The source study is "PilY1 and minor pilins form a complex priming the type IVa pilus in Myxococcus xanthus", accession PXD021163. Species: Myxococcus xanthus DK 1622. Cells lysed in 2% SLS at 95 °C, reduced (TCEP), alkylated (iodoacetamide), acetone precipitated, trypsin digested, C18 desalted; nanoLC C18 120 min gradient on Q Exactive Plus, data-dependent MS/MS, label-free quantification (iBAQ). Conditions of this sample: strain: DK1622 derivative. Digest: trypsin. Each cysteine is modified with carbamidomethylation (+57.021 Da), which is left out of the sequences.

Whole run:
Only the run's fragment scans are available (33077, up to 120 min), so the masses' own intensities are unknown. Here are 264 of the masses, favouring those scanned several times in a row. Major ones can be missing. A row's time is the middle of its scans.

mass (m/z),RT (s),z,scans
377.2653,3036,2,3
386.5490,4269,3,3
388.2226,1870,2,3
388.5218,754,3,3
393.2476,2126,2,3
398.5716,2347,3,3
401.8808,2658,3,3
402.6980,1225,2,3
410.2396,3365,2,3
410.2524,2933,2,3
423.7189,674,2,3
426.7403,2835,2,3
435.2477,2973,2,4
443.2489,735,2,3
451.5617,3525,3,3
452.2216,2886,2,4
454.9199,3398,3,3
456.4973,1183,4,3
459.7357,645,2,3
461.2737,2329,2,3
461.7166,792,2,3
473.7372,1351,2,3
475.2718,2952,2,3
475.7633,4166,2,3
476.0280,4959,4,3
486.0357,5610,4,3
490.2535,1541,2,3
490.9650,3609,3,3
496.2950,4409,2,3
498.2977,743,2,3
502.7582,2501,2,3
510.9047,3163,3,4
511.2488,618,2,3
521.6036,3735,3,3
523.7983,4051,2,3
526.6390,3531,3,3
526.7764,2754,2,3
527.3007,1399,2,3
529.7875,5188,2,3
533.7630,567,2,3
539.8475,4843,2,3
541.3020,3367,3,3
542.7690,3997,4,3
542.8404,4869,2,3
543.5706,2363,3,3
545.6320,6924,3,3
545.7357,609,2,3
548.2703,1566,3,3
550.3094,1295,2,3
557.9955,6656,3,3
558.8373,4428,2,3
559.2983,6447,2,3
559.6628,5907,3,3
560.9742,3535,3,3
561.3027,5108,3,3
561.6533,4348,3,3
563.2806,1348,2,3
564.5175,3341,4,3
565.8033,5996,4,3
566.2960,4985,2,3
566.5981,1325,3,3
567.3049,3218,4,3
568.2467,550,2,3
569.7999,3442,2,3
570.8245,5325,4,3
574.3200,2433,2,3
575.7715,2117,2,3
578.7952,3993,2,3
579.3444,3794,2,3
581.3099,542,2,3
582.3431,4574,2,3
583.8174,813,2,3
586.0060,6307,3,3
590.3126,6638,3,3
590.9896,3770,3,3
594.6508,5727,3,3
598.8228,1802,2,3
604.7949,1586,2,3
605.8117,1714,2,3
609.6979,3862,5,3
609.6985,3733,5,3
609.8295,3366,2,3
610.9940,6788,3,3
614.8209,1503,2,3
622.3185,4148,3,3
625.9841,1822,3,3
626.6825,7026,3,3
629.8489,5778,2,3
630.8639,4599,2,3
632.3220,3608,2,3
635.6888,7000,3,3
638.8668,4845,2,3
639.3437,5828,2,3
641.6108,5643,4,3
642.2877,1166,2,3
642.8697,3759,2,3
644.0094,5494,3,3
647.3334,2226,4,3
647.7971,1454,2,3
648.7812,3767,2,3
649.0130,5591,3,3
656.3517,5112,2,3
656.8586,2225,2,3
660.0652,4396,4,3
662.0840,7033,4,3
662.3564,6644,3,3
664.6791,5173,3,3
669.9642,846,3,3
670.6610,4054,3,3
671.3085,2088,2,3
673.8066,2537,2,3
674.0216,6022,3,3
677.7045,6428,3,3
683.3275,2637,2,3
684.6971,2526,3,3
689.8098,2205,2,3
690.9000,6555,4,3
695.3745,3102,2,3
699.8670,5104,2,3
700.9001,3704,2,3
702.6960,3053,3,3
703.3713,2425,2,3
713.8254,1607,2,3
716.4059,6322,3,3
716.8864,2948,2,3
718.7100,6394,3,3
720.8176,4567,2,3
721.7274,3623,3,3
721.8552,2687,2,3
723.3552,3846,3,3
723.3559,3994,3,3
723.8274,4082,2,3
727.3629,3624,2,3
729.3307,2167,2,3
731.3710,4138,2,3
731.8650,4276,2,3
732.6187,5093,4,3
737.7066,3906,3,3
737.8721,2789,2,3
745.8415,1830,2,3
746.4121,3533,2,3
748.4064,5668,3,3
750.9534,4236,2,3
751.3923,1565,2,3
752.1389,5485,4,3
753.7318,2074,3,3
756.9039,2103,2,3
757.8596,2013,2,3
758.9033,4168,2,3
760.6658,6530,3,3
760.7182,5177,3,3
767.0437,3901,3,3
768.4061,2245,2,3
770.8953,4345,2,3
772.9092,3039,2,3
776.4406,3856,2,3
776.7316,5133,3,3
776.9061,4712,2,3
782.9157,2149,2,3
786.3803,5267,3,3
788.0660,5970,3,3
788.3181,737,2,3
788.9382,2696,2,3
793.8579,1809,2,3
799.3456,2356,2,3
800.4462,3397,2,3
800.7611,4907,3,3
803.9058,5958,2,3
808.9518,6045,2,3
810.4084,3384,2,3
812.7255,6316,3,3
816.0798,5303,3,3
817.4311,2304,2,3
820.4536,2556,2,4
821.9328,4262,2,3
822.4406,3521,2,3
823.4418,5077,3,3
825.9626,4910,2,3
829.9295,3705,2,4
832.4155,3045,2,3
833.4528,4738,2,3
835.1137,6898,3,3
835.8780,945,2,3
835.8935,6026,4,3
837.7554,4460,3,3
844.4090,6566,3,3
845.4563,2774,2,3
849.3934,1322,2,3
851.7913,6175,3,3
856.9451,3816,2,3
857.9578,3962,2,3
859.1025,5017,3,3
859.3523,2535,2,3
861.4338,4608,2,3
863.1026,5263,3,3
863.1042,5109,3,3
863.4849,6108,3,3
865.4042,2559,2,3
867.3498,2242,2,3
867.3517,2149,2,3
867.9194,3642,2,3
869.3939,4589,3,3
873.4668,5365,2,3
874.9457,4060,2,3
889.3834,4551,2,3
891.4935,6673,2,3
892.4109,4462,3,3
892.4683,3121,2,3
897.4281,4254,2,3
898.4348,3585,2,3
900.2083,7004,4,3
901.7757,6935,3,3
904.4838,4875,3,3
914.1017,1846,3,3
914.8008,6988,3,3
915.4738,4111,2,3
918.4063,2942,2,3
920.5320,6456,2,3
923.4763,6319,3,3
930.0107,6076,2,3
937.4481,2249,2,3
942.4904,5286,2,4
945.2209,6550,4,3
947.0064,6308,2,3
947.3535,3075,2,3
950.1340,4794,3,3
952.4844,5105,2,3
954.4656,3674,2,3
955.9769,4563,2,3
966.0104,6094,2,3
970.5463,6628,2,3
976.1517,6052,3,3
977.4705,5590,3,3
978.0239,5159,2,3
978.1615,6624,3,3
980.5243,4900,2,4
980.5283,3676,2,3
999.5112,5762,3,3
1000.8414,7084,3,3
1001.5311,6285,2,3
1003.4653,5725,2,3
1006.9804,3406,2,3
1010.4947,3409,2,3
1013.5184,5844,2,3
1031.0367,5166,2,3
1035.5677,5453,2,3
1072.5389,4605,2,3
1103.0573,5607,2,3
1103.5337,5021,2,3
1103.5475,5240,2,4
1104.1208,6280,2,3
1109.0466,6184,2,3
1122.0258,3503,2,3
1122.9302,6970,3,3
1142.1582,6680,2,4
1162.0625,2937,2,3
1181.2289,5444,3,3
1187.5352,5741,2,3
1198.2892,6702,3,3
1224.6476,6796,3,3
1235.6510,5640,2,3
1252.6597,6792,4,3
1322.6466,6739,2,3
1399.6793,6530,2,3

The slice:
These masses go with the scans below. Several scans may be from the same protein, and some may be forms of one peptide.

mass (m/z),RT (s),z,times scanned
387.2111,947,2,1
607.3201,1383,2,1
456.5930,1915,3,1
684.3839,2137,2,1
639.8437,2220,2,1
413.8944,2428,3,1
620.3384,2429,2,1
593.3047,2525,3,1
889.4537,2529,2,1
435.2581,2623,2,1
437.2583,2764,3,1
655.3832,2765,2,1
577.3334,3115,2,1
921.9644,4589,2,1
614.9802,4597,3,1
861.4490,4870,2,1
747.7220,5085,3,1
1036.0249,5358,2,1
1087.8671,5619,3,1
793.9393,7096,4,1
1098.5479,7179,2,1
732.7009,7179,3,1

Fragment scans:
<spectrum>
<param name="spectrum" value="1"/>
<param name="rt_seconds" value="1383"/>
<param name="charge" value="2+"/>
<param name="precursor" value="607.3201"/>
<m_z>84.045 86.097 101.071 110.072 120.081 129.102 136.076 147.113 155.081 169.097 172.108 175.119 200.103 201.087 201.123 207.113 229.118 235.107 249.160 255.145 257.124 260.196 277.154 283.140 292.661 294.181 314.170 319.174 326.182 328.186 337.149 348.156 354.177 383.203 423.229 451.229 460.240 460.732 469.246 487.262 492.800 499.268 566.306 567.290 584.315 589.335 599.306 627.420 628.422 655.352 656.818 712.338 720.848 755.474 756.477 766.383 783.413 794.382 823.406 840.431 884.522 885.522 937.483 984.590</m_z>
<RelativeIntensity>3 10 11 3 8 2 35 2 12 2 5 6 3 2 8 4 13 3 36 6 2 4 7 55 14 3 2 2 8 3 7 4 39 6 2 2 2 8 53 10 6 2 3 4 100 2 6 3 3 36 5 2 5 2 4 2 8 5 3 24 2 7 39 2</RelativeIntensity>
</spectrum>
Annotated peaks: {"y1 +R": 175.119, "y3 +GS": 319.174, "y5 +PA": 487.262, "y6 +P": 584.315, "y6++": 292.661, "y7 +A": 655.352, "y8 +Q": 783.413, "y9 +G": 840.431, "y10 +P": 937.483, "y10++": 469.246, "b2 +YL": 277.154, "y6-H2O": 566.306, "y6-NH3": 567.290, "y8-NH3": 766.383, "y8-H2O++": 383.203, "y9-NH3": 823.406, "y10-H2O++": 460.240, "y10-NH3++": 460.732, "a2": 249.160, "internal PG": 155.081, "internal AP": 169.097, "internal QA-CO": 172.108, "internal QA": 200.103, "internal GQA": 257.124, "internal PGQ": 283.140, "internal PGQA": 354.177, "internal PGQAP": 451.229, "immonium Q-NH3": 84.045, "immonium L/I": 86.097, "immonium Q": 101.071, "immonium Y": 136.076}
Rank 1: YLPGQAPPAGSR
Confidence: 99%
Source protein: Oxidoreductase, aldo/keto reductase family (MXAN_6482, Q1CYB9)

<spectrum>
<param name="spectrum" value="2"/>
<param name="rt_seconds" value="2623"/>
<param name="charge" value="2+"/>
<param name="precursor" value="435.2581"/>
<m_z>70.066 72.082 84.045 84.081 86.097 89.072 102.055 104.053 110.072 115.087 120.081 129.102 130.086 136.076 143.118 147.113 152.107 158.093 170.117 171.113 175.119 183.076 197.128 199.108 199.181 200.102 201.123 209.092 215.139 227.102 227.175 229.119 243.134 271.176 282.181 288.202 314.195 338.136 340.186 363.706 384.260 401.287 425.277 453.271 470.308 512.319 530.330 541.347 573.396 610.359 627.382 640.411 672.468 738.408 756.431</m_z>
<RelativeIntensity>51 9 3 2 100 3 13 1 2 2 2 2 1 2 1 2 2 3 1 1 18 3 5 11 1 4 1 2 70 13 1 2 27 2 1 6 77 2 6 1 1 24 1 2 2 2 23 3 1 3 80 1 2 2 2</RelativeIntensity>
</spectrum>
Annotated peaks: {"y1 +R": 175.119, "y2 +L": 288.202, "y3 +L": 401.287, "y4 +E": 530.330, "y5 +P": 627.382, "y5++": 314.195, "y6 +E": 756.431, "b2 +LE": 243.134, "b3 +P": 340.186, "y1-NH3": 158.093, "y2-NH3": 271.176, "y3-NH3": 384.260, "y4-H2O": 512.319, "y5-NH3": 610.359, "y6-H2O": 738.408, "a2": 215.139, "internal EP-CO": 199.108, "internal LL-CO": 199.181, "internal EP-H2O": 209.092, "internal EP": 227.102, "internal LL": 227.175, "internal PELL": 453.271, "immonium P": 70.066, "immonium E-H2O": 84.045, "immonium L/I": 86.097, "immonium E": 102.055}
Rank 1: LEPELLR
Confidence: 99%
Source protein: Oxidoreductase, aldo/keto reductase family (MXAN_6482, Q1CYB9)

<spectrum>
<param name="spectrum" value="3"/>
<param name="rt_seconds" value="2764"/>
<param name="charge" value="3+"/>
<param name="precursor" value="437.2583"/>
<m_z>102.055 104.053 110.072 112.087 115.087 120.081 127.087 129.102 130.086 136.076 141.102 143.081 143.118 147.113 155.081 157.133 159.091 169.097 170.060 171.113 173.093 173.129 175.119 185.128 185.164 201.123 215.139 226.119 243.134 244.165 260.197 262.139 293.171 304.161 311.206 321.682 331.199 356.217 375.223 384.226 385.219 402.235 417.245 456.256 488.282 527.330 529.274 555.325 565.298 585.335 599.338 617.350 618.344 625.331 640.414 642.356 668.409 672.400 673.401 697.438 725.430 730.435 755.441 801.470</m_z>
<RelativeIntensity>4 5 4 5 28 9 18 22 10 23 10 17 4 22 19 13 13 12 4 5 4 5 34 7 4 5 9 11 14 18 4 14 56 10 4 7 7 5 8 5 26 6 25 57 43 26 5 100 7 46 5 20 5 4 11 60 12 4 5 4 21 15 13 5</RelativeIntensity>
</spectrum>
Annotated peaks: {"y1 +R": 175.119, "y2 +E": 304.161, "y3 +I": 417.245, "y4 +A": 488.282, "y5 +P": 585.335, "y5++": 293.171, "y6 +G": 642.356, "y6++": 321.682, "y7 +L": 755.441, "b3 +RID": 385.219, "b4 +A": 456.256, "b5 +V": 555.325, "b6 +L": 668.409, "b7 +G": 725.430, "y6-NH3": 625.331, "b2-NH3++": 127.087, "a5": 527.330, "a6": 640.414, "a7": 697.438, "internal PA-CO": 141.102, "internal AV-CO": 143.118, "internal GP": 155.081, "internal AI-CO": 157.133, "internal PA": 169.097, "internal AV": 171.113, "internal AI": 185.128, "internal IE-CO": 215.139, "internal GPA": 226.119, "internal IE": 243.134, "immonium E": 102.055, "immonium R-NH3": 112.087}
Rank 1: RIDAVLGPAIER
Confidence: 99%
Source protein: Oxidoreductase, aldo/keto reductase family (MXAN_6482, Q1CYB9)

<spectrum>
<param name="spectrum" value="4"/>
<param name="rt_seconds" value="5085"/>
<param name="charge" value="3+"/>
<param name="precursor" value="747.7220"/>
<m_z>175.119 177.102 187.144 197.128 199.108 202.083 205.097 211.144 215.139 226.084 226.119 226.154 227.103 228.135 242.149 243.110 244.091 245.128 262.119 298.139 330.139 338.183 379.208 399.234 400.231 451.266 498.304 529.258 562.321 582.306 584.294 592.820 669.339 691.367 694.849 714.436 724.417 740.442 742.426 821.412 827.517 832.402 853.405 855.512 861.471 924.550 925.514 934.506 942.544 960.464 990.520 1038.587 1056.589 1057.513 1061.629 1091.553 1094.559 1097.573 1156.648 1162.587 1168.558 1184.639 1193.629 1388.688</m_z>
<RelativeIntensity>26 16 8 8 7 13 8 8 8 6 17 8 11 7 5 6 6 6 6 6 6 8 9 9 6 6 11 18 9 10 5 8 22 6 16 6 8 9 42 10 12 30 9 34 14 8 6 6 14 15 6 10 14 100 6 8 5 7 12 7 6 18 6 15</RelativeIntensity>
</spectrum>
Annotated peaks: {"y1 +R": 175.119, "y2 +Y": 338.183, "y3 +L": 451.266, "y4 +M": 582.306, "y5 +S": 669.339, "y6 +Y": 832.402, "y7 +Q": 960.464, "y8 +P": 1057.513, "y8++": 529.258, "b3 +ELR": 399.234, "b4 +V": 498.304, "b6 +PF": 742.426, "b7 +I": 855.512, "b8 +S": 942.544, "b9 +N": 1056.589, "b10 +Q": 1184.639, "b10++": 592.820, "y9-NH3": 1168.558, "b6-H2O": 724.417, "b8-NH3": 925.514, "b9-H2O": 1038.587, "b14-H2O++": 821.412, "a2": 215.139, "a7": 827.517, "a10": 1156.648, "internal VP": 197.128, "internal SN": 202.083, "internal QP": 226.119, "internal NQ": 243.110, "internal PF": 245.128, "internal SNQ": 330.139}
Rank 1: ELRVPFISNQPQYSMLYR
Confidence: 99%
Source protein: Oxidoreductase, aldo/keto reductase family (MXAN_6482, Q1CYB9)

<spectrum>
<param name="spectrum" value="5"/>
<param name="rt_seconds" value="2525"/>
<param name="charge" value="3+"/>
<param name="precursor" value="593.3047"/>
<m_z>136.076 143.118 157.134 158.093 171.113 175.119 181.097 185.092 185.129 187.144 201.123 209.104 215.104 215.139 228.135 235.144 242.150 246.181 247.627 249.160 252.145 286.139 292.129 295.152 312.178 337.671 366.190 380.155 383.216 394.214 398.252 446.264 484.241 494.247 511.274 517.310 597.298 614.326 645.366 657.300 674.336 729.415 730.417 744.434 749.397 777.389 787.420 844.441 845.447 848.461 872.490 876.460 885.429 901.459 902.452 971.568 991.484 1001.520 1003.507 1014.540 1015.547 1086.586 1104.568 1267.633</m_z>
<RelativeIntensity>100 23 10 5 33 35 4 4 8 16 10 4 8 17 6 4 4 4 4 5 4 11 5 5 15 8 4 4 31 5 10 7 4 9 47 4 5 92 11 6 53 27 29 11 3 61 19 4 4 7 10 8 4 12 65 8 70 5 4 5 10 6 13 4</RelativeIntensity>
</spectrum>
Annotated peaks: {"y1 +R": 175.119, "y2 +H": 312.178, "y3 +A": 383.216, "y4 +Q": 511.274, "y5 +Y": 674.336, "y5++": 337.671, "y6 +L": 787.420, "y6++": 394.214, "y7 +D": 902.452, "y8 +V": 1001.520, "b3 +RLQ": 398.252, "b5 +TD": 614.326, "b6 +Y": 777.389, "b7 +V": 876.460, "b8 +D": 991.484, "b9 +L": 1104.568, "b10 +Y": 1267.633, "y1-NH3": 158.093, "y2-NH3": 295.152, "y3-NH3": 366.190, "y4-NH3": 494.247, "y4-NH3++": 247.627, "y7-NH3": 885.429, "b5-NH3": 597.298, "a6": 749.397, "a7": 848.461, "internal AH": 209.104, "internal VD": 215.104, "internal LQ": 242.150, "internal YQ": 292.129, "immonium Y": 136.076}
Rank 1: RLQTDYVDLYQAHR
Confidence: 99%
Source protein: Oxidoreductase, aldo/keto reductase family (MXAN_6482, Q1CYB9)
Probably mixed in: VALGDPSVAEVK [z=2] - b2 171.113, y2 246.181, y4 446.264, y7 729.415, y8 844.441, y9 901.459

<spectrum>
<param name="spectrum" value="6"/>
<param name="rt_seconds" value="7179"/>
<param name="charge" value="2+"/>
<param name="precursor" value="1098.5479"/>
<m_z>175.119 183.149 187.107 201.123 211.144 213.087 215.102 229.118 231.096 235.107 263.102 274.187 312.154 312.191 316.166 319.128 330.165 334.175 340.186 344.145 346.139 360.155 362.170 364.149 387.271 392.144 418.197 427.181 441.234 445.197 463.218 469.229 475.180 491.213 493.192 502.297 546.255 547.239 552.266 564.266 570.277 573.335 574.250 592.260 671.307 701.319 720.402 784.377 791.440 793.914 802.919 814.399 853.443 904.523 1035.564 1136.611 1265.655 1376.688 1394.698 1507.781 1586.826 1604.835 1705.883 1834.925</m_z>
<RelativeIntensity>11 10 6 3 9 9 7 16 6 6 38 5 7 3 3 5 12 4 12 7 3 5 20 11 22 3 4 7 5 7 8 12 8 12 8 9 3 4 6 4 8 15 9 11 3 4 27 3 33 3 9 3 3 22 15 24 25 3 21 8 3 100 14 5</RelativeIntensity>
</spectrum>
Annotated peaks: {"y1 +R": 175.119, "y2 +V": 274.187, "y3 +I": 387.271, "y4 +D": 502.297, "y5 +A": 573.335, "y6 +F": 720.402, "y7 +A": 791.440, "y8 +L": 904.523, "y9 +M": 1035.564, "y10 +T": 1136.611, "y11 +E": 1265.655, "y12 +E": 1394.698, "y13 +L": 1507.781, "y14 +P": 1604.835, "y14++": 802.919, "y15 +T": 1705.883, "y15++": 853.443, "y16 +E": 1834.925, "b2 +FD": 263.102, "b3 +V": 362.170, "b4 +E": 491.213, "b5 +T": 592.260, "y12-H2O": 1376.688, "y14-H2O": 1586.826, "y14-H2O++": 793.914, "b5-H2O": 574.250, "b6-H2O": 671.307, "a2": 235.107, "a3": 334.175, "a4": 463.218, "a5": 564.266, "internal PL-CO": 183.149, "internal DV-CO": 187.107, "internal VE-CO": 201.123, "internal PL": 211.144, "internal ET-H2O": 213.087, "internal DV": 215.102, "internal VE": 229.118, "internal ET": 231.096, "internal VET-H2O": 312.154, "internal TPL": 312.191, "internal MLA": 316.166, "internal VET": 330.165, "internal PLE": 340.186, "internal DVE": 344.145, "internal ETPL": 441.234, "internal PLEE": 469.229, "internal PLEET": 570.277, "internal PLEETM": 701.319}
Rank 1: FDVETPLEETMLAFADIVR
Confidence: 99%
Source protein: Oxidoreductase, aldo/keto reductase family (MXAN_6482, Q1CYB9)

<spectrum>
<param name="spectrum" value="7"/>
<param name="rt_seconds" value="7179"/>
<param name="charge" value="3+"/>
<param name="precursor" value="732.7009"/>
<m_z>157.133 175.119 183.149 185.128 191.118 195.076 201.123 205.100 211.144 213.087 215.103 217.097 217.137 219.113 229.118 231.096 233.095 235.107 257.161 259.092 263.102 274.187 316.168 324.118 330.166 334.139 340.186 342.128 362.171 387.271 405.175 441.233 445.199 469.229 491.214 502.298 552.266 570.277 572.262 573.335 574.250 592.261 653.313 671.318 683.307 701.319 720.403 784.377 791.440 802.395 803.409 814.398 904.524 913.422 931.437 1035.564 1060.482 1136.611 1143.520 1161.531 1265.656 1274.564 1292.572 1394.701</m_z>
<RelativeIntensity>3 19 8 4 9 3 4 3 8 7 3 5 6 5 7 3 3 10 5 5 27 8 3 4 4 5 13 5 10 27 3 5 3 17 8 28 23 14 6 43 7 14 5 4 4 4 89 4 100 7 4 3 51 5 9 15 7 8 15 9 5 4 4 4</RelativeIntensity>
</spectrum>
Same neutral mass as scan 6, at another charge and at about the same time. The peaks in common include scan 6's y5, y6, y7, y8, y9, y10, y11 and y12.
Annotated peaks: {"y1 +R": 175.119, "y2 +V": 274.187, "y3 +I": 387.271, "y4 +D": 502.298, "y5 +A": 573.335, "y6 +F": 720.403, "y7 +A": 791.440, "y8 +L": 904.524, "y9 +M": 1035.564, "y10 +T": 1136.611, "y11 +E": 1265.656, "y12 +E": 1394.701, "b2 +FD": 263.102, "b3 +V": 362.171, "b4 +E": 491.214, "b5 +T": 592.261, "b7 +PL": 802.395, "b8 +E": 931.437, "b9 +E": 1060.482, "b10 +T": 1161.531, "b11 +M": 1292.572, "y2-NH3": 257.161, "b5-H2O": 574.250, "b8-H2O": 913.422, "b10-H2O": 1143.520, "b11-H2O": 1274.564, "a2": 235.107, "internal LA-CO": 157.133, "internal PL-CO": 183.149, "internal LA": 185.128, "internal AF-CO": 191.118, "internal VE-CO": 201.123, "internal TM-CO": 205.100, "internal PL": 211.144, "internal ET-H2O": 213.087, "internal DV": 215.103, "internal AF": 219.113, "internal VE": 229.118, "internal ET": 231.096, "internal TM": 233.095, "internal EE": 259.092, "internal MLA": 316.168, "internal VET": 330.166, "internal FAD": 334.139, "internal PLE": 340.186, "internal AFAD": 405.175, "internal ETPL": 441.233, "internal PLEE": 469.229, "internal PLEET": 570.277, "internal PLEETM": 701.319}
Rank 1: FDVETPLEETMLAFADIVR
Confidence: 99%
Source protein: Oxidoreductase, aldo/keto reductase family (MXAN_6482, Q1CYB9)

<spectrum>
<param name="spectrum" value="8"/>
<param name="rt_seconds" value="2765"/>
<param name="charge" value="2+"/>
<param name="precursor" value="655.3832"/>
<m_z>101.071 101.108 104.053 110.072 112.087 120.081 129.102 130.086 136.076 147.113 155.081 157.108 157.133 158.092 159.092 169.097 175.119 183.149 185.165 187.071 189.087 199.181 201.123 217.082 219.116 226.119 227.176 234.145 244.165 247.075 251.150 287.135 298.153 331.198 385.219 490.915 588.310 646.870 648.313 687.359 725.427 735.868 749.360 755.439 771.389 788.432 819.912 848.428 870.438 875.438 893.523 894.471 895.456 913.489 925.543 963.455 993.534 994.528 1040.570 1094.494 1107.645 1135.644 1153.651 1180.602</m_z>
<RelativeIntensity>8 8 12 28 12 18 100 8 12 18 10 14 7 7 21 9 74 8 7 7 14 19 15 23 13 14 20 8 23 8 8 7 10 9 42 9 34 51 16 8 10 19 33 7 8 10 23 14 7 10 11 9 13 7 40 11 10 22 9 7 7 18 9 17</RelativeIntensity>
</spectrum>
The same neutral mass as scan 3, in a different charge state and at about the same time. Shared peaks include scan 3's b3, b7, y1 and y7.
Annotated peaks: {"y1 +R": 175.119, "y7": 755.439, "y9 +AV": 925.543, "y10 +D": 1040.570, "y11 +I": 1153.651, "b3 +RID": 385.219, "b7": 725.427, "b9 +PA": 893.523, "b11 +IE": 1135.644, "y1-H2O": 157.108, "y1-NH3": 158.092, "y2-NH3": 287.135, "a11": 1107.645, "precursor-NH3++": 646.870, "internal GPA": 226.119, "immonium R-NH3": 112.087}
Rank 1: RIDAVLGPAIER
Confidence: 99%
Source protein: Oxidoreductase, aldo/keto reductase family (MXAN_6482, Q1CYB9)

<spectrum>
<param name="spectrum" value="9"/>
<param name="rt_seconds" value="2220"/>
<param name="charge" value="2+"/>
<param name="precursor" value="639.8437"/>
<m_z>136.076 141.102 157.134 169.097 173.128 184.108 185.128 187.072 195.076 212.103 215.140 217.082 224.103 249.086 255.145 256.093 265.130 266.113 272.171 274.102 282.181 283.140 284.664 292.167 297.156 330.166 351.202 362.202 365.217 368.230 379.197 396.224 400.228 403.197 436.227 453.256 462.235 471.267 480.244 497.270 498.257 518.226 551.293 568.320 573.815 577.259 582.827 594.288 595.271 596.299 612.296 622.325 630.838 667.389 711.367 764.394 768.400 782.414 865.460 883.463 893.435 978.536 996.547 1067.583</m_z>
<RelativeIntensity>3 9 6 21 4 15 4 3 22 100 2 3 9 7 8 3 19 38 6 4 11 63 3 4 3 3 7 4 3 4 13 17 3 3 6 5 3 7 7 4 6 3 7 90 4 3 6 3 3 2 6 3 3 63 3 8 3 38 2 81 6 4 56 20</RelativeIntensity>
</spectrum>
Annotated peaks: {"y2 +RP": 272.171, "y3 +Q": 400.228, "y4 +A": 471.267, "y5 +P": 568.320, "y6 +V": 667.389, "y7 +D": 782.414, "y8 +T": 883.463, "y9 +L": 996.547, "y10 +A": 1067.583, "y11++ +P": 582.827, "b2 +NP": 212.103, "b3 +A": 283.140, "b4 +L": 396.224, "b5 +T": 497.270, "b6 +D": 612.296, "b7 +V": 711.367, "y4-H2O": 453.256, "y5-NH3": 551.293, "y8-H2O": 865.460, "y9-H2O": 978.536, "y11-H2O++": 573.815, "b2-NH3": 195.076, "b3-H2O": 265.130, "b3-NH3": 266.113, "b4-NH3": 379.197, "b5-NH3": 480.244, "b6-H2O": 594.288, "b6-NH3": 595.271, "a2": 184.108, "a3": 255.145, "a4": 368.230, "precursor-H2O++": 630.838, "internal PA-CO": 141.102, "internal AL-CO": 157.134, "internal PA": 169.097, "internal AL": 185.128, "internal LT": 215.140, "internal TD": 217.082, "internal PAL": 282.181, "internal PAQ": 297.156, "internal LTD": 330.166, "internal PALTD": 498.257}
Rank 1: NPALTDVPAQRP
Confidence: 99%
Source protein: Oxidoreductase, aldo/keto reductase family (MXAN_6482, Q1CYB9)

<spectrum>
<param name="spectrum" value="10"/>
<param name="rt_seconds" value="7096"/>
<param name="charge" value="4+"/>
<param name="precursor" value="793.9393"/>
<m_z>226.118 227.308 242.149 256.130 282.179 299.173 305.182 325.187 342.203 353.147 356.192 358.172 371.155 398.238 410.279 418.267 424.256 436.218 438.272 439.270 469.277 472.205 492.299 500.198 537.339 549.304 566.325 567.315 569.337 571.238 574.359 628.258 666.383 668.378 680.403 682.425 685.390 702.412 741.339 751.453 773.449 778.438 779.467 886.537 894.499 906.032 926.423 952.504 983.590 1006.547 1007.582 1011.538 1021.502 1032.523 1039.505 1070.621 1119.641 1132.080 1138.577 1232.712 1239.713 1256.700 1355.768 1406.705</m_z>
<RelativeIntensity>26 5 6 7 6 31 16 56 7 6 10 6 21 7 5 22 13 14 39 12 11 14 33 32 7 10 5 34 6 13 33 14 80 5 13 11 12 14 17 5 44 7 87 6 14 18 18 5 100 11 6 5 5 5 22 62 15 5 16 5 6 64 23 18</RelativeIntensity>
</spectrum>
Annotated peaks: {"y3 +TGK": 305.182, "y4 +L": 418.267, "y6 +GV": 574.359, "y7 +Q": 702.412, "y8 +A": 773.449, "y9 +I": 886.537, "y10 +P": 983.590, "y10++": 492.299, "y11 +S": 1070.621, "y12 +W": 1256.700, "y13 +V": 1355.768, "b3 +VIE": 342.203, "b5 +PQ": 567.315, "b6 +V": 666.383, "b7 +I": 779.467, "b14": 1406.705, "y7-NH3": 685.390, "b5-H2O": 549.304, "internal PQ": 226.118, "internal QI": 242.149, "internal PAS": 256.130, "internal IPA": 282.179, "internal LGQ": 299.173, "internal PQV": 325.187, "internal GLGQ": 356.192, "internal PASD": 371.155, "internal GQIV": 398.238, "internal PQVI": 438.272, "internal PASDE": 500.198, "internal PASDEA": 571.238}
Rank 1: VIEPQVIPASDEAGLGQIVWSPIAQGVLTGK
Confidence: 99%
Source protein: Oxidoreductase, aldo/keto reductase family (MXAN_6482, Q1CYB9)

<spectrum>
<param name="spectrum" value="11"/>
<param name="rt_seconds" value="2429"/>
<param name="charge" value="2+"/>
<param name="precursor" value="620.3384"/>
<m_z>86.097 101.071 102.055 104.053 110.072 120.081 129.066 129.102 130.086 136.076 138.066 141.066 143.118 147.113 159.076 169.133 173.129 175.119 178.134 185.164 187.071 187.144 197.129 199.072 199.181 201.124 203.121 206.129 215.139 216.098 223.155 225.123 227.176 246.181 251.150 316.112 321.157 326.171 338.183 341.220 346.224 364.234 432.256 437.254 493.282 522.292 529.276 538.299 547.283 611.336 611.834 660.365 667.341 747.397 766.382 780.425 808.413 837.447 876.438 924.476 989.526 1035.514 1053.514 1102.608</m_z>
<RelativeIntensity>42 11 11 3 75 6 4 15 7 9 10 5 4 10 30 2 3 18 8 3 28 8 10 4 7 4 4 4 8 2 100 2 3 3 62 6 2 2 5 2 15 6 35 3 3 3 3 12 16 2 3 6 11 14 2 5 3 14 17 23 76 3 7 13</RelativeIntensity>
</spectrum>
Annotated peaks: {"y1 +R": 175.119, "y4 +GSL": 432.256, "y5 +D": 547.283, "y6 +I": 660.365, "y7 +S": 747.397, "y8 +E": 876.438, "y9 +L": 989.526, "y10 +I": 1102.608, "b2 +HI": 251.150, "b3 +L": 364.234, "b7": 808.413, "y5-H2O": 529.276, "b3-H2O": 346.224, "a2": 223.155, "precursor-H2O++": 611.336, "internal SI-CO": 173.129, "internal IL-CO": 199.181, "internal SI": 201.124, "internal IL": 227.176, "immonium L/I": 86.097, "immonium E": 102.055, "immonium H": 110.072}
Rank 1: HILESIDGSLR
Confidence: 99%
Source protein: Oxidoreductase, aldo/keto reductase family (MXAN_6482, Q1CYB9)
Probably mixed in: DAESGLETVYR [z=2] - b2 187.071, b3 316.112, y2 338.183, y4 538.299, y5 667.341, y6 780.425, y7 837.447, y8 924.476, y9 1053.514

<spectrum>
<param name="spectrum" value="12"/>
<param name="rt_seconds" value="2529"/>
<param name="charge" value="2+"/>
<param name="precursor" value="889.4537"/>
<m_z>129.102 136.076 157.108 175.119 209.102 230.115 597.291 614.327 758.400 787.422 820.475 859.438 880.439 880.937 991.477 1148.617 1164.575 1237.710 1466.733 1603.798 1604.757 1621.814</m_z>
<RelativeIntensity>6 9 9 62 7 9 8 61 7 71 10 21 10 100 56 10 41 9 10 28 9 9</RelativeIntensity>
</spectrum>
The same neutral mass as scan 5, in a different charge state and at about the same time. Shared peaks include scan 5's b5, b8, y1 and y6.
Annotated peaks: {"y1 +R": 175.119, "y6": 787.422, "y9 +YVD": 1164.575, "y13": 1621.814, "b5": 614.327, "b8 +YVD": 991.477, "b12": 1466.733, "b13 +H": 1603.798, "y1-H2O": 157.108, "y13-NH3": 1604.757, "b5-NH3": 597.291, "b7-NH3": 859.438, "precursor-H2O++": 880.439, "precursor-NH3++": 880.937, "internal AH": 209.102, "internal QT": 230.115, "immonium Y": 136.076}
Rank 1: RLQTDYVDLYQAHR
Confidence: 90%
Source protein: Oxidoreductase, aldo/keto reductase family (MXAN_6482, Q1CYB9)

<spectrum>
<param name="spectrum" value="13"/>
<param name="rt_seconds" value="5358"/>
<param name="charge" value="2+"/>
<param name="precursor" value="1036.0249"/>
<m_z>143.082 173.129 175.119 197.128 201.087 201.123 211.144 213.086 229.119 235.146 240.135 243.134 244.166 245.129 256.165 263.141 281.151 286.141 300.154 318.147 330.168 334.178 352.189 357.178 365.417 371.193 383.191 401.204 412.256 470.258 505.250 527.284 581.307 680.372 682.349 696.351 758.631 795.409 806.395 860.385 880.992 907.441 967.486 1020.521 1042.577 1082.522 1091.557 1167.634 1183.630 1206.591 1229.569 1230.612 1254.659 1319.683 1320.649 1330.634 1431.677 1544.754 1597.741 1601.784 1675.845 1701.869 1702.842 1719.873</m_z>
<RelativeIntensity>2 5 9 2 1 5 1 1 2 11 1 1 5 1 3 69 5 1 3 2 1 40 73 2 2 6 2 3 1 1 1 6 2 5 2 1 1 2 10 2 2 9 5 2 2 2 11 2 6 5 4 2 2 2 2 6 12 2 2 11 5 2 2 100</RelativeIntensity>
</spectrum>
Annotated peaks: {"y1 +R": 175.119, "y5": 581.307, "y6 +V": 680.372, "y7 +D": 795.409, "y9 +TA": 967.486, "y10 +D": 1082.522, "y11 +F": 1229.569, "y12 +T": 1330.634, "y13 +T": 1431.677, "y14 +I": 1544.754, "y15 +G": 1601.784, "b2 +AA": 143.082, "b3 +L": 256.165, "b4 +D": 371.193, "b5 +V": 470.258, "b6 +G": 527.284}
Rank 1: AALDVGITTFDTADVYAATR
Confidence: 99%
Source protein: Oxidoreductase, aldo/keto reductase family (MXAN_6482, Q1CYB9)

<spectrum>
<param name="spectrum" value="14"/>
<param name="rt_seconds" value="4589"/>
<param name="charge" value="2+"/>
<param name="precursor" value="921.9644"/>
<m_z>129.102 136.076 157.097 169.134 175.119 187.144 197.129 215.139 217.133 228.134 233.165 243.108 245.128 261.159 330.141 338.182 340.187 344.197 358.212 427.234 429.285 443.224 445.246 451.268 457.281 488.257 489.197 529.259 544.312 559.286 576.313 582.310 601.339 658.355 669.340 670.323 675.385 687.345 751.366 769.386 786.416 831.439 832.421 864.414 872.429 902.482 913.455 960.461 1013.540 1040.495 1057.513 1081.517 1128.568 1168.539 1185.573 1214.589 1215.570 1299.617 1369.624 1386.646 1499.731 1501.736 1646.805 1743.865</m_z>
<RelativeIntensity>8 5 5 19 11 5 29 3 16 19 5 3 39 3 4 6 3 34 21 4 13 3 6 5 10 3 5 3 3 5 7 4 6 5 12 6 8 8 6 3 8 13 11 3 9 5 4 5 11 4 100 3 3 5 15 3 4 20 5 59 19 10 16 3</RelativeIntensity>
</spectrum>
Relative to scan 4, the neutral mass is about 398.23 Da lighter. The peaks in common include that scan's y1, y2, y3, y4, y5, y7, y8 and y8++. Moved by the same mass: scan 4's b6 to 344.197 (b3 here), b7 to 457.281 (b4 here), b8 to 544.312 (b5 here), b9 to 658.355 (b6 here), b10 to 786.416 (b7 here).
Annotated peaks: {"y1 +R": 175.119, "y2 +Y": 338.182, "y3 +L": 451.268, "y4 +M": 582.310, "y5 +S": 669.340, "y7 +QY": 960.461, "y8 +P": 1057.513, "y8++": 529.259, "y9 +Q": 1185.573, "y10 +N": 1299.617, "y11 +S": 1386.646, "y12 +I": 1499.731, "y13 +F": 1646.805, "y14 +P": 1743.865, "y14++": 872.429, "b2 +VP": 197.129, "b3 +F": 344.197, "b4 +I": 457.281, "b5 +S": 544.312, "b6 +N": 658.355, "b7 +Q": 786.416, "y8-NH3": 1040.495, "y9-NH3": 1168.539, "y11-NH3": 1369.624, "b7-NH3": 769.386, "a2": 169.134, "a4": 429.285, "precursor-NH3++": 913.455, "internal PF-CO": 217.133, "internal FI-CO": 233.165, "internal NQ": 243.108, "internal PF": 245.128, "internal FI": 261.159, "internal SNQ": 330.141, "internal PFI": 358.212, "internal ISNQ": 443.224, "internal PFIS": 445.246, "internal PFISN": 559.286, "internal PFISNQ": 687.345, "immonium Y": 136.076}
Rank 1: VPFISNQPQYSMLYR
Confidence: 99%
Source protein: Oxidoreductase, aldo/keto reductase family (MXAN_6482, Q1CYB9)

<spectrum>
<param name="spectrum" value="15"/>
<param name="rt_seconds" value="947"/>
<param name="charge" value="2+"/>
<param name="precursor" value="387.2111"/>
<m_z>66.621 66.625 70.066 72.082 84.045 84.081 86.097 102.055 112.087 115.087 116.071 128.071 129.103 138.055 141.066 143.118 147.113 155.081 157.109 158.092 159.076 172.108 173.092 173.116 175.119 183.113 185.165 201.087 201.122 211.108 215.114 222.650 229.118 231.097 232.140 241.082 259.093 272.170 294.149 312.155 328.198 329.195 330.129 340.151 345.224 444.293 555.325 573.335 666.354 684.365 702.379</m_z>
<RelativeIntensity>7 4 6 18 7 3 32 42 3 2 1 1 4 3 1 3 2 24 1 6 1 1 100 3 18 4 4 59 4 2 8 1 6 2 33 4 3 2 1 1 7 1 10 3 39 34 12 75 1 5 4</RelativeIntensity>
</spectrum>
Annotated peaks: {"y1 +R": 175.119, "y2 +G": 232.140, "y3 +L": 345.224, "y4 +V": 444.293, "y4++": 222.650, "y5 +E": 573.335, "y6 +E": 702.379, "b2 +AE": 201.087, "b3 +E": 330.129, "y1-H2O": 157.109, "y1-NH3": 158.092, "y2-NH3": 215.114, "y3-NH3": 328.198, "y5-H2O": 555.325, "y6-H2O": 684.365, "a2": 173.092, "internal EV-CO": 201.122, "internal EV-H2O": 211.108, "internal EV": 229.118, "internal EE-CO": 231.097, "internal EE-H2O": 241.082, "internal EE": 259.093, "immonium V": 72.082, "immonium E-H2O": 84.045, "immonium L/I": 86.097, "immonium E": 102.055, "immonium R-NH3": 112.087}
Rank 1: AEEVLGR
Confidence: 99%
Source protein: Oxidoreductase, aldo/keto reductase family (MXAN_6482, Q1CYB9)

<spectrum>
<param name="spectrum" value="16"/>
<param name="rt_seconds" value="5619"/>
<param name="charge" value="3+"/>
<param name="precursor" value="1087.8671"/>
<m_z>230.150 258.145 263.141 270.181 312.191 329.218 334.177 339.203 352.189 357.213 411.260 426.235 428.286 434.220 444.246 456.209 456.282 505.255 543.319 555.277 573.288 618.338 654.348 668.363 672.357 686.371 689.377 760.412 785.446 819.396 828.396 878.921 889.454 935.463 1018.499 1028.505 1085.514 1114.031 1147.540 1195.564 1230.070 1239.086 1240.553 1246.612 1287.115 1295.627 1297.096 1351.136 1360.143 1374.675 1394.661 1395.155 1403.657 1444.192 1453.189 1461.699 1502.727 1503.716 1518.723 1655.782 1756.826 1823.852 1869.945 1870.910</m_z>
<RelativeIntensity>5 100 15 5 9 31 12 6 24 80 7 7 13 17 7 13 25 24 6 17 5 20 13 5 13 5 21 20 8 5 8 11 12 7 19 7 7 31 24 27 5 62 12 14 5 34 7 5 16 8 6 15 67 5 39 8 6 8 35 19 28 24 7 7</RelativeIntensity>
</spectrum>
Annotated peaks: {"y3 +CVR": 434.220, "y4 +A": 505.255, "y5 +L": 618.338, "y6 +A": 689.377, "y7 +A": 760.412, "y8 +E": 889.454, "y9 +E": 1018.499, "y10 +E": 1147.540, "y11 +V": 1246.612, "y12 +Q": 1374.675, "y13 +S": 1461.699, "y14 +G": 1518.723, "y15 +H": 1655.782, "y15++": 828.396, "y16 +T": 1756.826, "y16++": 878.921, "y17++ +I": 935.463, "y18++ +W": 1028.505, "y19++ +N": 1085.514, "y20++ +G": 1114.031, "y21++ +Y": 1195.564, "y22++ +S": 1239.086, "y23++ +I": 1295.627, "y24++ +E": 1360.143, "y25++ +S": 1403.657, "y26++ +V": 1453.189, "y27++ +V": 1502.727, "b3 +SGL": 258.145, "b4 +V": 357.213, "b5 +V": 456.282, "b6 +S": 543.319, "b7 +E": 672.357, "b8 +I": 785.446, "b24++": 1287.115, "y15-H2O++": 819.396, "y22-H2O++": 1230.070, "y24-H2O++": 1351.136, "y25-H2O++": 1394.661, "y25-NH3++": 1395.155, "y26-H2O++": 1444.192, "b4-H2O": 339.203, "b7-H2O": 654.348, "b18-NH3": 1870.910, "a3": 230.150, "a4": 329.218, "a5": 428.286, "internal GLV": 270.181}
Rank 1: SGLVVSEISYGNWITHGSQVEEEAALACVR
Confidence: 99%
Source protein: Oxidoreductase, aldo/keto reductase family (MXAN_6482, Q1CYB9)

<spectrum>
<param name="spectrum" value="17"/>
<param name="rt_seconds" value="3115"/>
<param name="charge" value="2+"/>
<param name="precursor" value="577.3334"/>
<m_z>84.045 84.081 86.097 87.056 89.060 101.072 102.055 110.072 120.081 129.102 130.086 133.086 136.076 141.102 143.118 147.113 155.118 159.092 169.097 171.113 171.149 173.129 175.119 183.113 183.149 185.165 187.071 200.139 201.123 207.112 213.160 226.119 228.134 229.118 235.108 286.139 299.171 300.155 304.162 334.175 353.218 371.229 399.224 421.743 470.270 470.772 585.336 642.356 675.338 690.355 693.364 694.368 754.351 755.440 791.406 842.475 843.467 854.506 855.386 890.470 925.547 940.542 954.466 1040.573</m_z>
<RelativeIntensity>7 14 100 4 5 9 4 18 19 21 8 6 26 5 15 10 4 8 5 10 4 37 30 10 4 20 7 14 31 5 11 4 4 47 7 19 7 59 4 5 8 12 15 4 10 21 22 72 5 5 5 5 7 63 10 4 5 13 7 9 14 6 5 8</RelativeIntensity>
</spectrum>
Relative to scan 8, this peptide measures about 156.10 Da lighter. Recurring here: scan 8's y1, y7, y9 and y10. Moved by the same mass: scan 8's b3 to 229.118 (b2 here).
Annotated peaks: {"y1 +R": 175.119, "y2 +E": 304.162, "y5 +PAI": 585.336, "y6 +G": 642.356, "y7 +L": 755.440, "y8 +V": 854.506, "y9 +A": 925.547, "y10 +D": 1040.573, "b2 +ID": 229.118, "b3 +A": 300.155, "b4 +V": 399.224, "y4-H2O": 470.270, "a2": 201.123, "a4": 371.229, "internal PA-CO": 141.102, "internal AV-CO": 143.118, "internal PA": 169.097, "internal AV": 171.113, "internal VL-CO": 185.165, "internal DA": 187.071, "internal VL": 213.160, "internal GPA": 226.119, "internal DAV": 286.139, "immonium E-H2O": 84.045, "immonium L/I": 86.097, "immonium E": 102.055}
Rank 1: IDAVLGPAIER
Confidence: 99%
Source protein: Oxidoreductase, aldo/keto reductase family (MXAN_6482, Q1CYB9)

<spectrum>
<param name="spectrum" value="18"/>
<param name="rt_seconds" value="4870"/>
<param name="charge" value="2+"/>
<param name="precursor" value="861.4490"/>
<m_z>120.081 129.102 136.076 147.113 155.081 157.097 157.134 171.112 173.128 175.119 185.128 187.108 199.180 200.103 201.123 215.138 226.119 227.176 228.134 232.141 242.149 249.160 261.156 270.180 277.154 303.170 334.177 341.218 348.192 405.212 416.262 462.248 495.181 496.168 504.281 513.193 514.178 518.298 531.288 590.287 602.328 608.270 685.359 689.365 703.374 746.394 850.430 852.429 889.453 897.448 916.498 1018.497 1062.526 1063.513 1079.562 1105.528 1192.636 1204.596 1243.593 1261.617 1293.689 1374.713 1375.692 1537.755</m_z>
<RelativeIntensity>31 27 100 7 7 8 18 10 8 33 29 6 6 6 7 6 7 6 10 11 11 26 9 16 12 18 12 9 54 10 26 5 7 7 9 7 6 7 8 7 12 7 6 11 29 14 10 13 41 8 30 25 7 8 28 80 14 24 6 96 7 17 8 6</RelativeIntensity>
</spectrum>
Annotated peaks: {"y1 +R": 175.119, "y3 +QI": 416.262, "y4 +D": 531.288, "y5 +A": 602.328, "y6 +T": 703.374, "y7 +W": 889.453, "y8 +E": 1018.497, "y9 +S": 1105.528, "y10 +V": 1204.596, "y11 +G": 1261.617, "y12 +I": 1374.713, "y13 +Y": 1537.755, "b2 +AL": 185.128, "b3 +Y": 348.192, "b5 +IG": 518.298, "y6-H2O": 685.359, "a2": 157.134, "internal GV-CO": 129.102, "internal GV": 157.097, "internal IG": 171.112, "internal VS": 187.108, "internal QI": 242.149, "internal LY-CO": 249.160, "internal IGV": 270.180, "internal LY": 277.154, "internal YIG": 334.177, "immonium Y": 136.076}
Rank 1: ALYIGVSEWTADQIR
Confidence: 99%
Source protein: Oxidoreductase, aldo/keto reductase family (MXAN_6482, Q1CYB9)

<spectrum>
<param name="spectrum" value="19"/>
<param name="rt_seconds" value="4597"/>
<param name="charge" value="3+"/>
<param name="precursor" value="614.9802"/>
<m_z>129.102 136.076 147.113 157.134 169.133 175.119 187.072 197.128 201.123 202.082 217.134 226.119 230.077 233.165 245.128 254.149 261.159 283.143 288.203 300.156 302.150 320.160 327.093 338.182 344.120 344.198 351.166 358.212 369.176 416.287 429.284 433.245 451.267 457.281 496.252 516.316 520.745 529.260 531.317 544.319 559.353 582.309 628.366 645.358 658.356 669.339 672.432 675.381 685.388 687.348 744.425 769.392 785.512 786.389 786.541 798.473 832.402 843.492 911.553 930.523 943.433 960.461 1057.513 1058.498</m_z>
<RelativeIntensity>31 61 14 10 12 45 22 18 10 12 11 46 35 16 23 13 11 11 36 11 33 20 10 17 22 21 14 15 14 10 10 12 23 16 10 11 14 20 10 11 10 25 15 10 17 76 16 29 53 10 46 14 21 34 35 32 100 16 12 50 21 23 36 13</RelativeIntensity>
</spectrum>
The same neutral mass as scan 14, at another charge and at about the same time. Shared peaks include that scan's y1, y2, y3, y4, y5, y7, y8 and y8++.
Annotated peaks: {"y1 +R": 175.119, "y2 +Y": 338.182, "y3 +L": 451.267, "y4 +M": 582.309, "y5 +S": 669.339, "y6 +Y": 832.402, "y7 +Q": 960.461, "y8 +P": 1057.513, "y8++": 529.260, "b2 +VP": 197.128, "b3 +F": 344.198, "b4 +I": 457.281, "b5 +S": 544.319, "b6 +N": 658.356, "y4-NH3++": 283.143, "y7-NH3": 943.433, "y8-NH3++": 520.745, "b7-NH3": 769.392, "a2": 169.133, "a4": 429.284, "a5": 516.316, "internal PFI": 358.212, "internal PFISNQ": 687.348, "immonium Y": 136.076}
Rank 1: VPFISNQPQYSMLYR
Confidence: 99%
Source protein: Oxidoreductase, aldo/keto reductase family (MXAN_6482, Q1CYB9)
Probably mixed in: ATFLIGPDGVLK [z=2] - y1 147.113, b3 320.160, y4 416.287, b4 433.245, y5 531.317, y6 628.366, y7 685.388, y8 798.473, y9 911.553

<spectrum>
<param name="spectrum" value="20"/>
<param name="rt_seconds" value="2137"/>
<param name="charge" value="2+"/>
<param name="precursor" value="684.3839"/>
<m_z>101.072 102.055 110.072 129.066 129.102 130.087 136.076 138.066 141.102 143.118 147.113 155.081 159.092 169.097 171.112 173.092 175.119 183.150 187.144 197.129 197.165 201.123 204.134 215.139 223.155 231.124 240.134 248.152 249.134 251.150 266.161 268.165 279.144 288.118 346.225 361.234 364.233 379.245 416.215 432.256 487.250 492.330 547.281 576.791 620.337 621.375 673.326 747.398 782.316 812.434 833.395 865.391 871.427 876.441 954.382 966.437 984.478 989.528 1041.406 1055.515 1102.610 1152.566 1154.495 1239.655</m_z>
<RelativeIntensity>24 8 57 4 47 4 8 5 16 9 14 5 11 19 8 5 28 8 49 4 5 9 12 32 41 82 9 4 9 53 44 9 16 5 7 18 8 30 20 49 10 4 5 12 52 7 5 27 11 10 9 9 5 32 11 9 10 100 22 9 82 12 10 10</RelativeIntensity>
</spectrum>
Compared with scan 11, the neutral mass is about 128.09 Da heavier. Shared peaks include that scan's y1, y4, y5, y7, y8, y9 and y10. Shifted by that mass: scan 11's b2 to 379.245 (b3 here), b3 to 492.330 (b4 here).
Annotated peaks: {"y1 +R": 175.119, "y4 +GSL": 432.256, "y5 +D": 547.281, "y7 +SI": 747.398, "y8 +E": 876.441, "y9 +L": 989.528, "y10 +I": 1102.610, "y11++ +H": 620.337, "b2 +KH": 266.161, "b3 +I": 379.245, "b4 +L": 492.330, "b5 +E": 621.375, "b2-H2O": 248.152, "b2-NH3": 249.134, "b3-H2O": 361.234, "internal SI": 201.123, "internal HI-CO": 223.155, "internal HI": 251.150, "internal HIL": 364.233, "immonium E": 102.055, "immonium H": 110.072}
Rank 1: KHILESIDGSLR
Confidence: 99%
Source protein: Oxidoreductase, aldo/keto reductase family (MXAN_6482, Q1CYB9)
Probably mixed in: QLTSHPDADSEPTWAPDGK [z=3] - y1 147.113, y2 204.134, y4 416.215, y5 487.250, y6 673.326, y8 871.427

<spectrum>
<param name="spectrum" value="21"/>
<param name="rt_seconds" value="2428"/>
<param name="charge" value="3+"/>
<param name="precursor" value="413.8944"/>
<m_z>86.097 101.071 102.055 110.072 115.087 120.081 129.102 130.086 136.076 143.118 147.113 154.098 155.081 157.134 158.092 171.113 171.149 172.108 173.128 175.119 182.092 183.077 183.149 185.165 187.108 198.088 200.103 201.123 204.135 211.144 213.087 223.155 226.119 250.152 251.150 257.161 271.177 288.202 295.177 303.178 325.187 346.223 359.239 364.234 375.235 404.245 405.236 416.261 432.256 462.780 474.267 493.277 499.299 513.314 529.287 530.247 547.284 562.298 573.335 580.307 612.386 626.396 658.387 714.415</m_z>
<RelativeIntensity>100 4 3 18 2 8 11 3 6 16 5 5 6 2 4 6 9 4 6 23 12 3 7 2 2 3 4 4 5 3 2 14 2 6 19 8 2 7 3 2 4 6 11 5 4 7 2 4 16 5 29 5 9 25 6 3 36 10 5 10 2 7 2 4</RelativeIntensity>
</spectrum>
The same neutral mass as scan 11, in a different charge state and at about the same time. Recurring here: that scan's b2, b3, y1, y4 and y5.
Annotated peaks: {"y1 +R": 175.119, "y2 +L": 288.202, "y3 +S": 375.235, "y4 +G": 432.256, "y5 +D": 547.284, "b2 +HI": 251.150, "b3 +L": 364.234, "b4 +E": 493.277, "b5 +S": 580.307, "y1-NH3": 158.092, "y2-NH3": 271.177, "b3-H2O": 346.223, "b5-H2O": 562.298, "a2": 223.155, "internal SI-CO": 173.128, "internal SI": 201.123, "immonium L/I": 86.097, "immonium E": 102.055, "immonium H": 110.072}
Rank 1: HILESIDGSLR
Confidence: 99%
Source protein: Oxidoreductase, aldo/keto reductase family (MXAN_6482, Q1CYB9)

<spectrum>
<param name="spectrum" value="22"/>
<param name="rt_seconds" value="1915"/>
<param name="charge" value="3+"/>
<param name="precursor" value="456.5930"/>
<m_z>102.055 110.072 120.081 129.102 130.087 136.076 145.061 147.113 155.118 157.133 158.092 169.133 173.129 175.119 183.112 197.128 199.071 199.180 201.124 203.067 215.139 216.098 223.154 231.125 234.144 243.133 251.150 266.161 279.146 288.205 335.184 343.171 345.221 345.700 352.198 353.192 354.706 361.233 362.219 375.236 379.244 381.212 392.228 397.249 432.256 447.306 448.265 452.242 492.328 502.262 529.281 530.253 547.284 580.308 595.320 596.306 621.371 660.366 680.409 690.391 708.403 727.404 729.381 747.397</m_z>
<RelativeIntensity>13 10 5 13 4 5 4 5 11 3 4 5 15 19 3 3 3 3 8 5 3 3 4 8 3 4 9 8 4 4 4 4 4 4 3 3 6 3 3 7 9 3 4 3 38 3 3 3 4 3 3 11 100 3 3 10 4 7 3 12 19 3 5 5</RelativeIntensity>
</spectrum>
The same neutral mass as scan 20, at another charge, but 4 min earlier. The peaks in common include that scan's b2, b3, b4, b5, y1, y4, y5 and y7.
Annotated peaks: {"y1 +R": 175.119, "y2 +L": 288.205, "y3 +S": 375.236, "y4 +G": 432.256, "y5 +D": 547.284, "y6 +I": 660.366, "y7 +S": 747.397, "b2 +KH": 266.161, "b3 +I": 379.244, "b4 +L": 492.328, "b5 +E": 621.371, "b6 +S": 708.403, "b6++": 354.706, "y1-NH3": 158.092, "y5-NH3": 530.253, "y7-H2O": 729.381, "b3-H2O": 361.233, "b3-NH3": 362.219, "b6-H2O": 690.391, "b6-H2O++": 345.700, "a6": 680.409, "internal GS": 145.061, "internal SI-CO": 173.129, "internal SI-H2O": 183.112, "internal SI": 201.124, "internal LE-CO": 215.139, "internal HI-CO": 223.154, "internal LE": 243.133, "internal HI": 251.150, "immonium E": 102.055, "immonium H": 110.072}
Rank 1: KHILESIDGSLR
Confidence: 99%
Source protein: Oxidoreductase, aldo/keto reductase family (MXAN_6482, Q1CYB9)

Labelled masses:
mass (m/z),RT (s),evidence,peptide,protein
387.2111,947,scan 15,AEEVLGR,"Oxidoreductase, aldo/keto reductase family (Q1CYB9)"
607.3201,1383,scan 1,YLPGQAPPAGSR,"Oxidoreductase, aldo/keto reductase family (Q1CYB9)"
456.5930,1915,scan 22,KHILESIDGSLR,"Oxidoreductase, aldo/keto reductase family (Q1CYB9)"
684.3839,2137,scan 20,KHILESIDGSLR,"Oxidoreductase, aldo/keto reductase family (Q1CYB9)"
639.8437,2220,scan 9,NPALTDVPAQRP,"Oxidoreductase, aldo/keto reductase family (Q1CYB9)"
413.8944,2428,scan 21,HILESIDGSLR,"Oxidoreductase, aldo/keto reductase family (Q1CYB9)"
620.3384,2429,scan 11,HILESIDGSLR,"Oxidoreductase, aldo/keto reductase family (Q1CYB9)"
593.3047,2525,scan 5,RLQTDYVDLYQAHR,"Oxidoreductase, aldo/keto reductase family (Q1CYB9)"
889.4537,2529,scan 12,RLQTDYVDLYQAHR,"Oxidoreductase, aldo/keto reductase family (Q1CYB9)"
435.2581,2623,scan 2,LEPELLR,"Oxidoreductase, aldo/keto reductase family (Q1CYB9)"
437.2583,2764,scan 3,RIDAVLGPAIER,"Oxidoreductase, aldo/keto reductase family (Q1CYB9)"
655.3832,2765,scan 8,RIDAVLGPAIER,"Oxidoreductase, aldo/keto reductase family (Q1CYB9)"
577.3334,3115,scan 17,IDAVLGPAIER,"Oxidoreductase, aldo/keto reductase family (Q1CYB9)"
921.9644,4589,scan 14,VPFISNQPQYSMLYR,"Oxidoreductase, aldo/keto reductase family (Q1CYB9)"
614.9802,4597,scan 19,VPFISNQPQYSMLYR,"Oxidoreductase, aldo/keto reductase family (Q1CYB9)"
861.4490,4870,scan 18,ALYIGVSEWTADQIR,"Oxidoreductase, aldo/keto reductase family (Q1CYB9)"
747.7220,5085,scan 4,ELRVPFISNQPQYSMLYR,"Oxidoreductase, aldo/keto reductase family (Q1CYB9)"
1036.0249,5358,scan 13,AALDVGITTFDTADVYAATR,"Oxidoreductase, aldo/keto reductase family (Q1CYB9)"
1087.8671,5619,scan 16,SGLVVSEISYGNWITHGSQVEEEAALACVR,"Oxidoreductase, aldo/keto reductase family (Q1CYB9)"
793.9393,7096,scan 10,VIEPQVIPASDEAGLGQIVWSPIAQGVLTGK,"Oxidoreductase, aldo/keto reductase family (Q1CYB9)"
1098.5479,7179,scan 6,FDVETPLEETMLAFADIVR,"Oxidoreductase, aldo/keto reductase family (Q1CYB9)"
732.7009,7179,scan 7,FDVETPLEETMLAFADIVR,"Oxidoreductase, aldo/keto reductase family (Q1CYB9)"

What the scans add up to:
- Scans 1, 2, 3, 4, 5, 6, 7, 8, 9, 10, 11, 12, 13, 14, 15, 16, 17, 18, 19, 20, 21 and 22: 16 peptides of Oxidoreductase, aldo/keto reductase family (MXAN_6482, Q1CYB9). These scans cover residues 9-65, 97-141, 145-159, 167-227 and 302-332 of its 332 residues.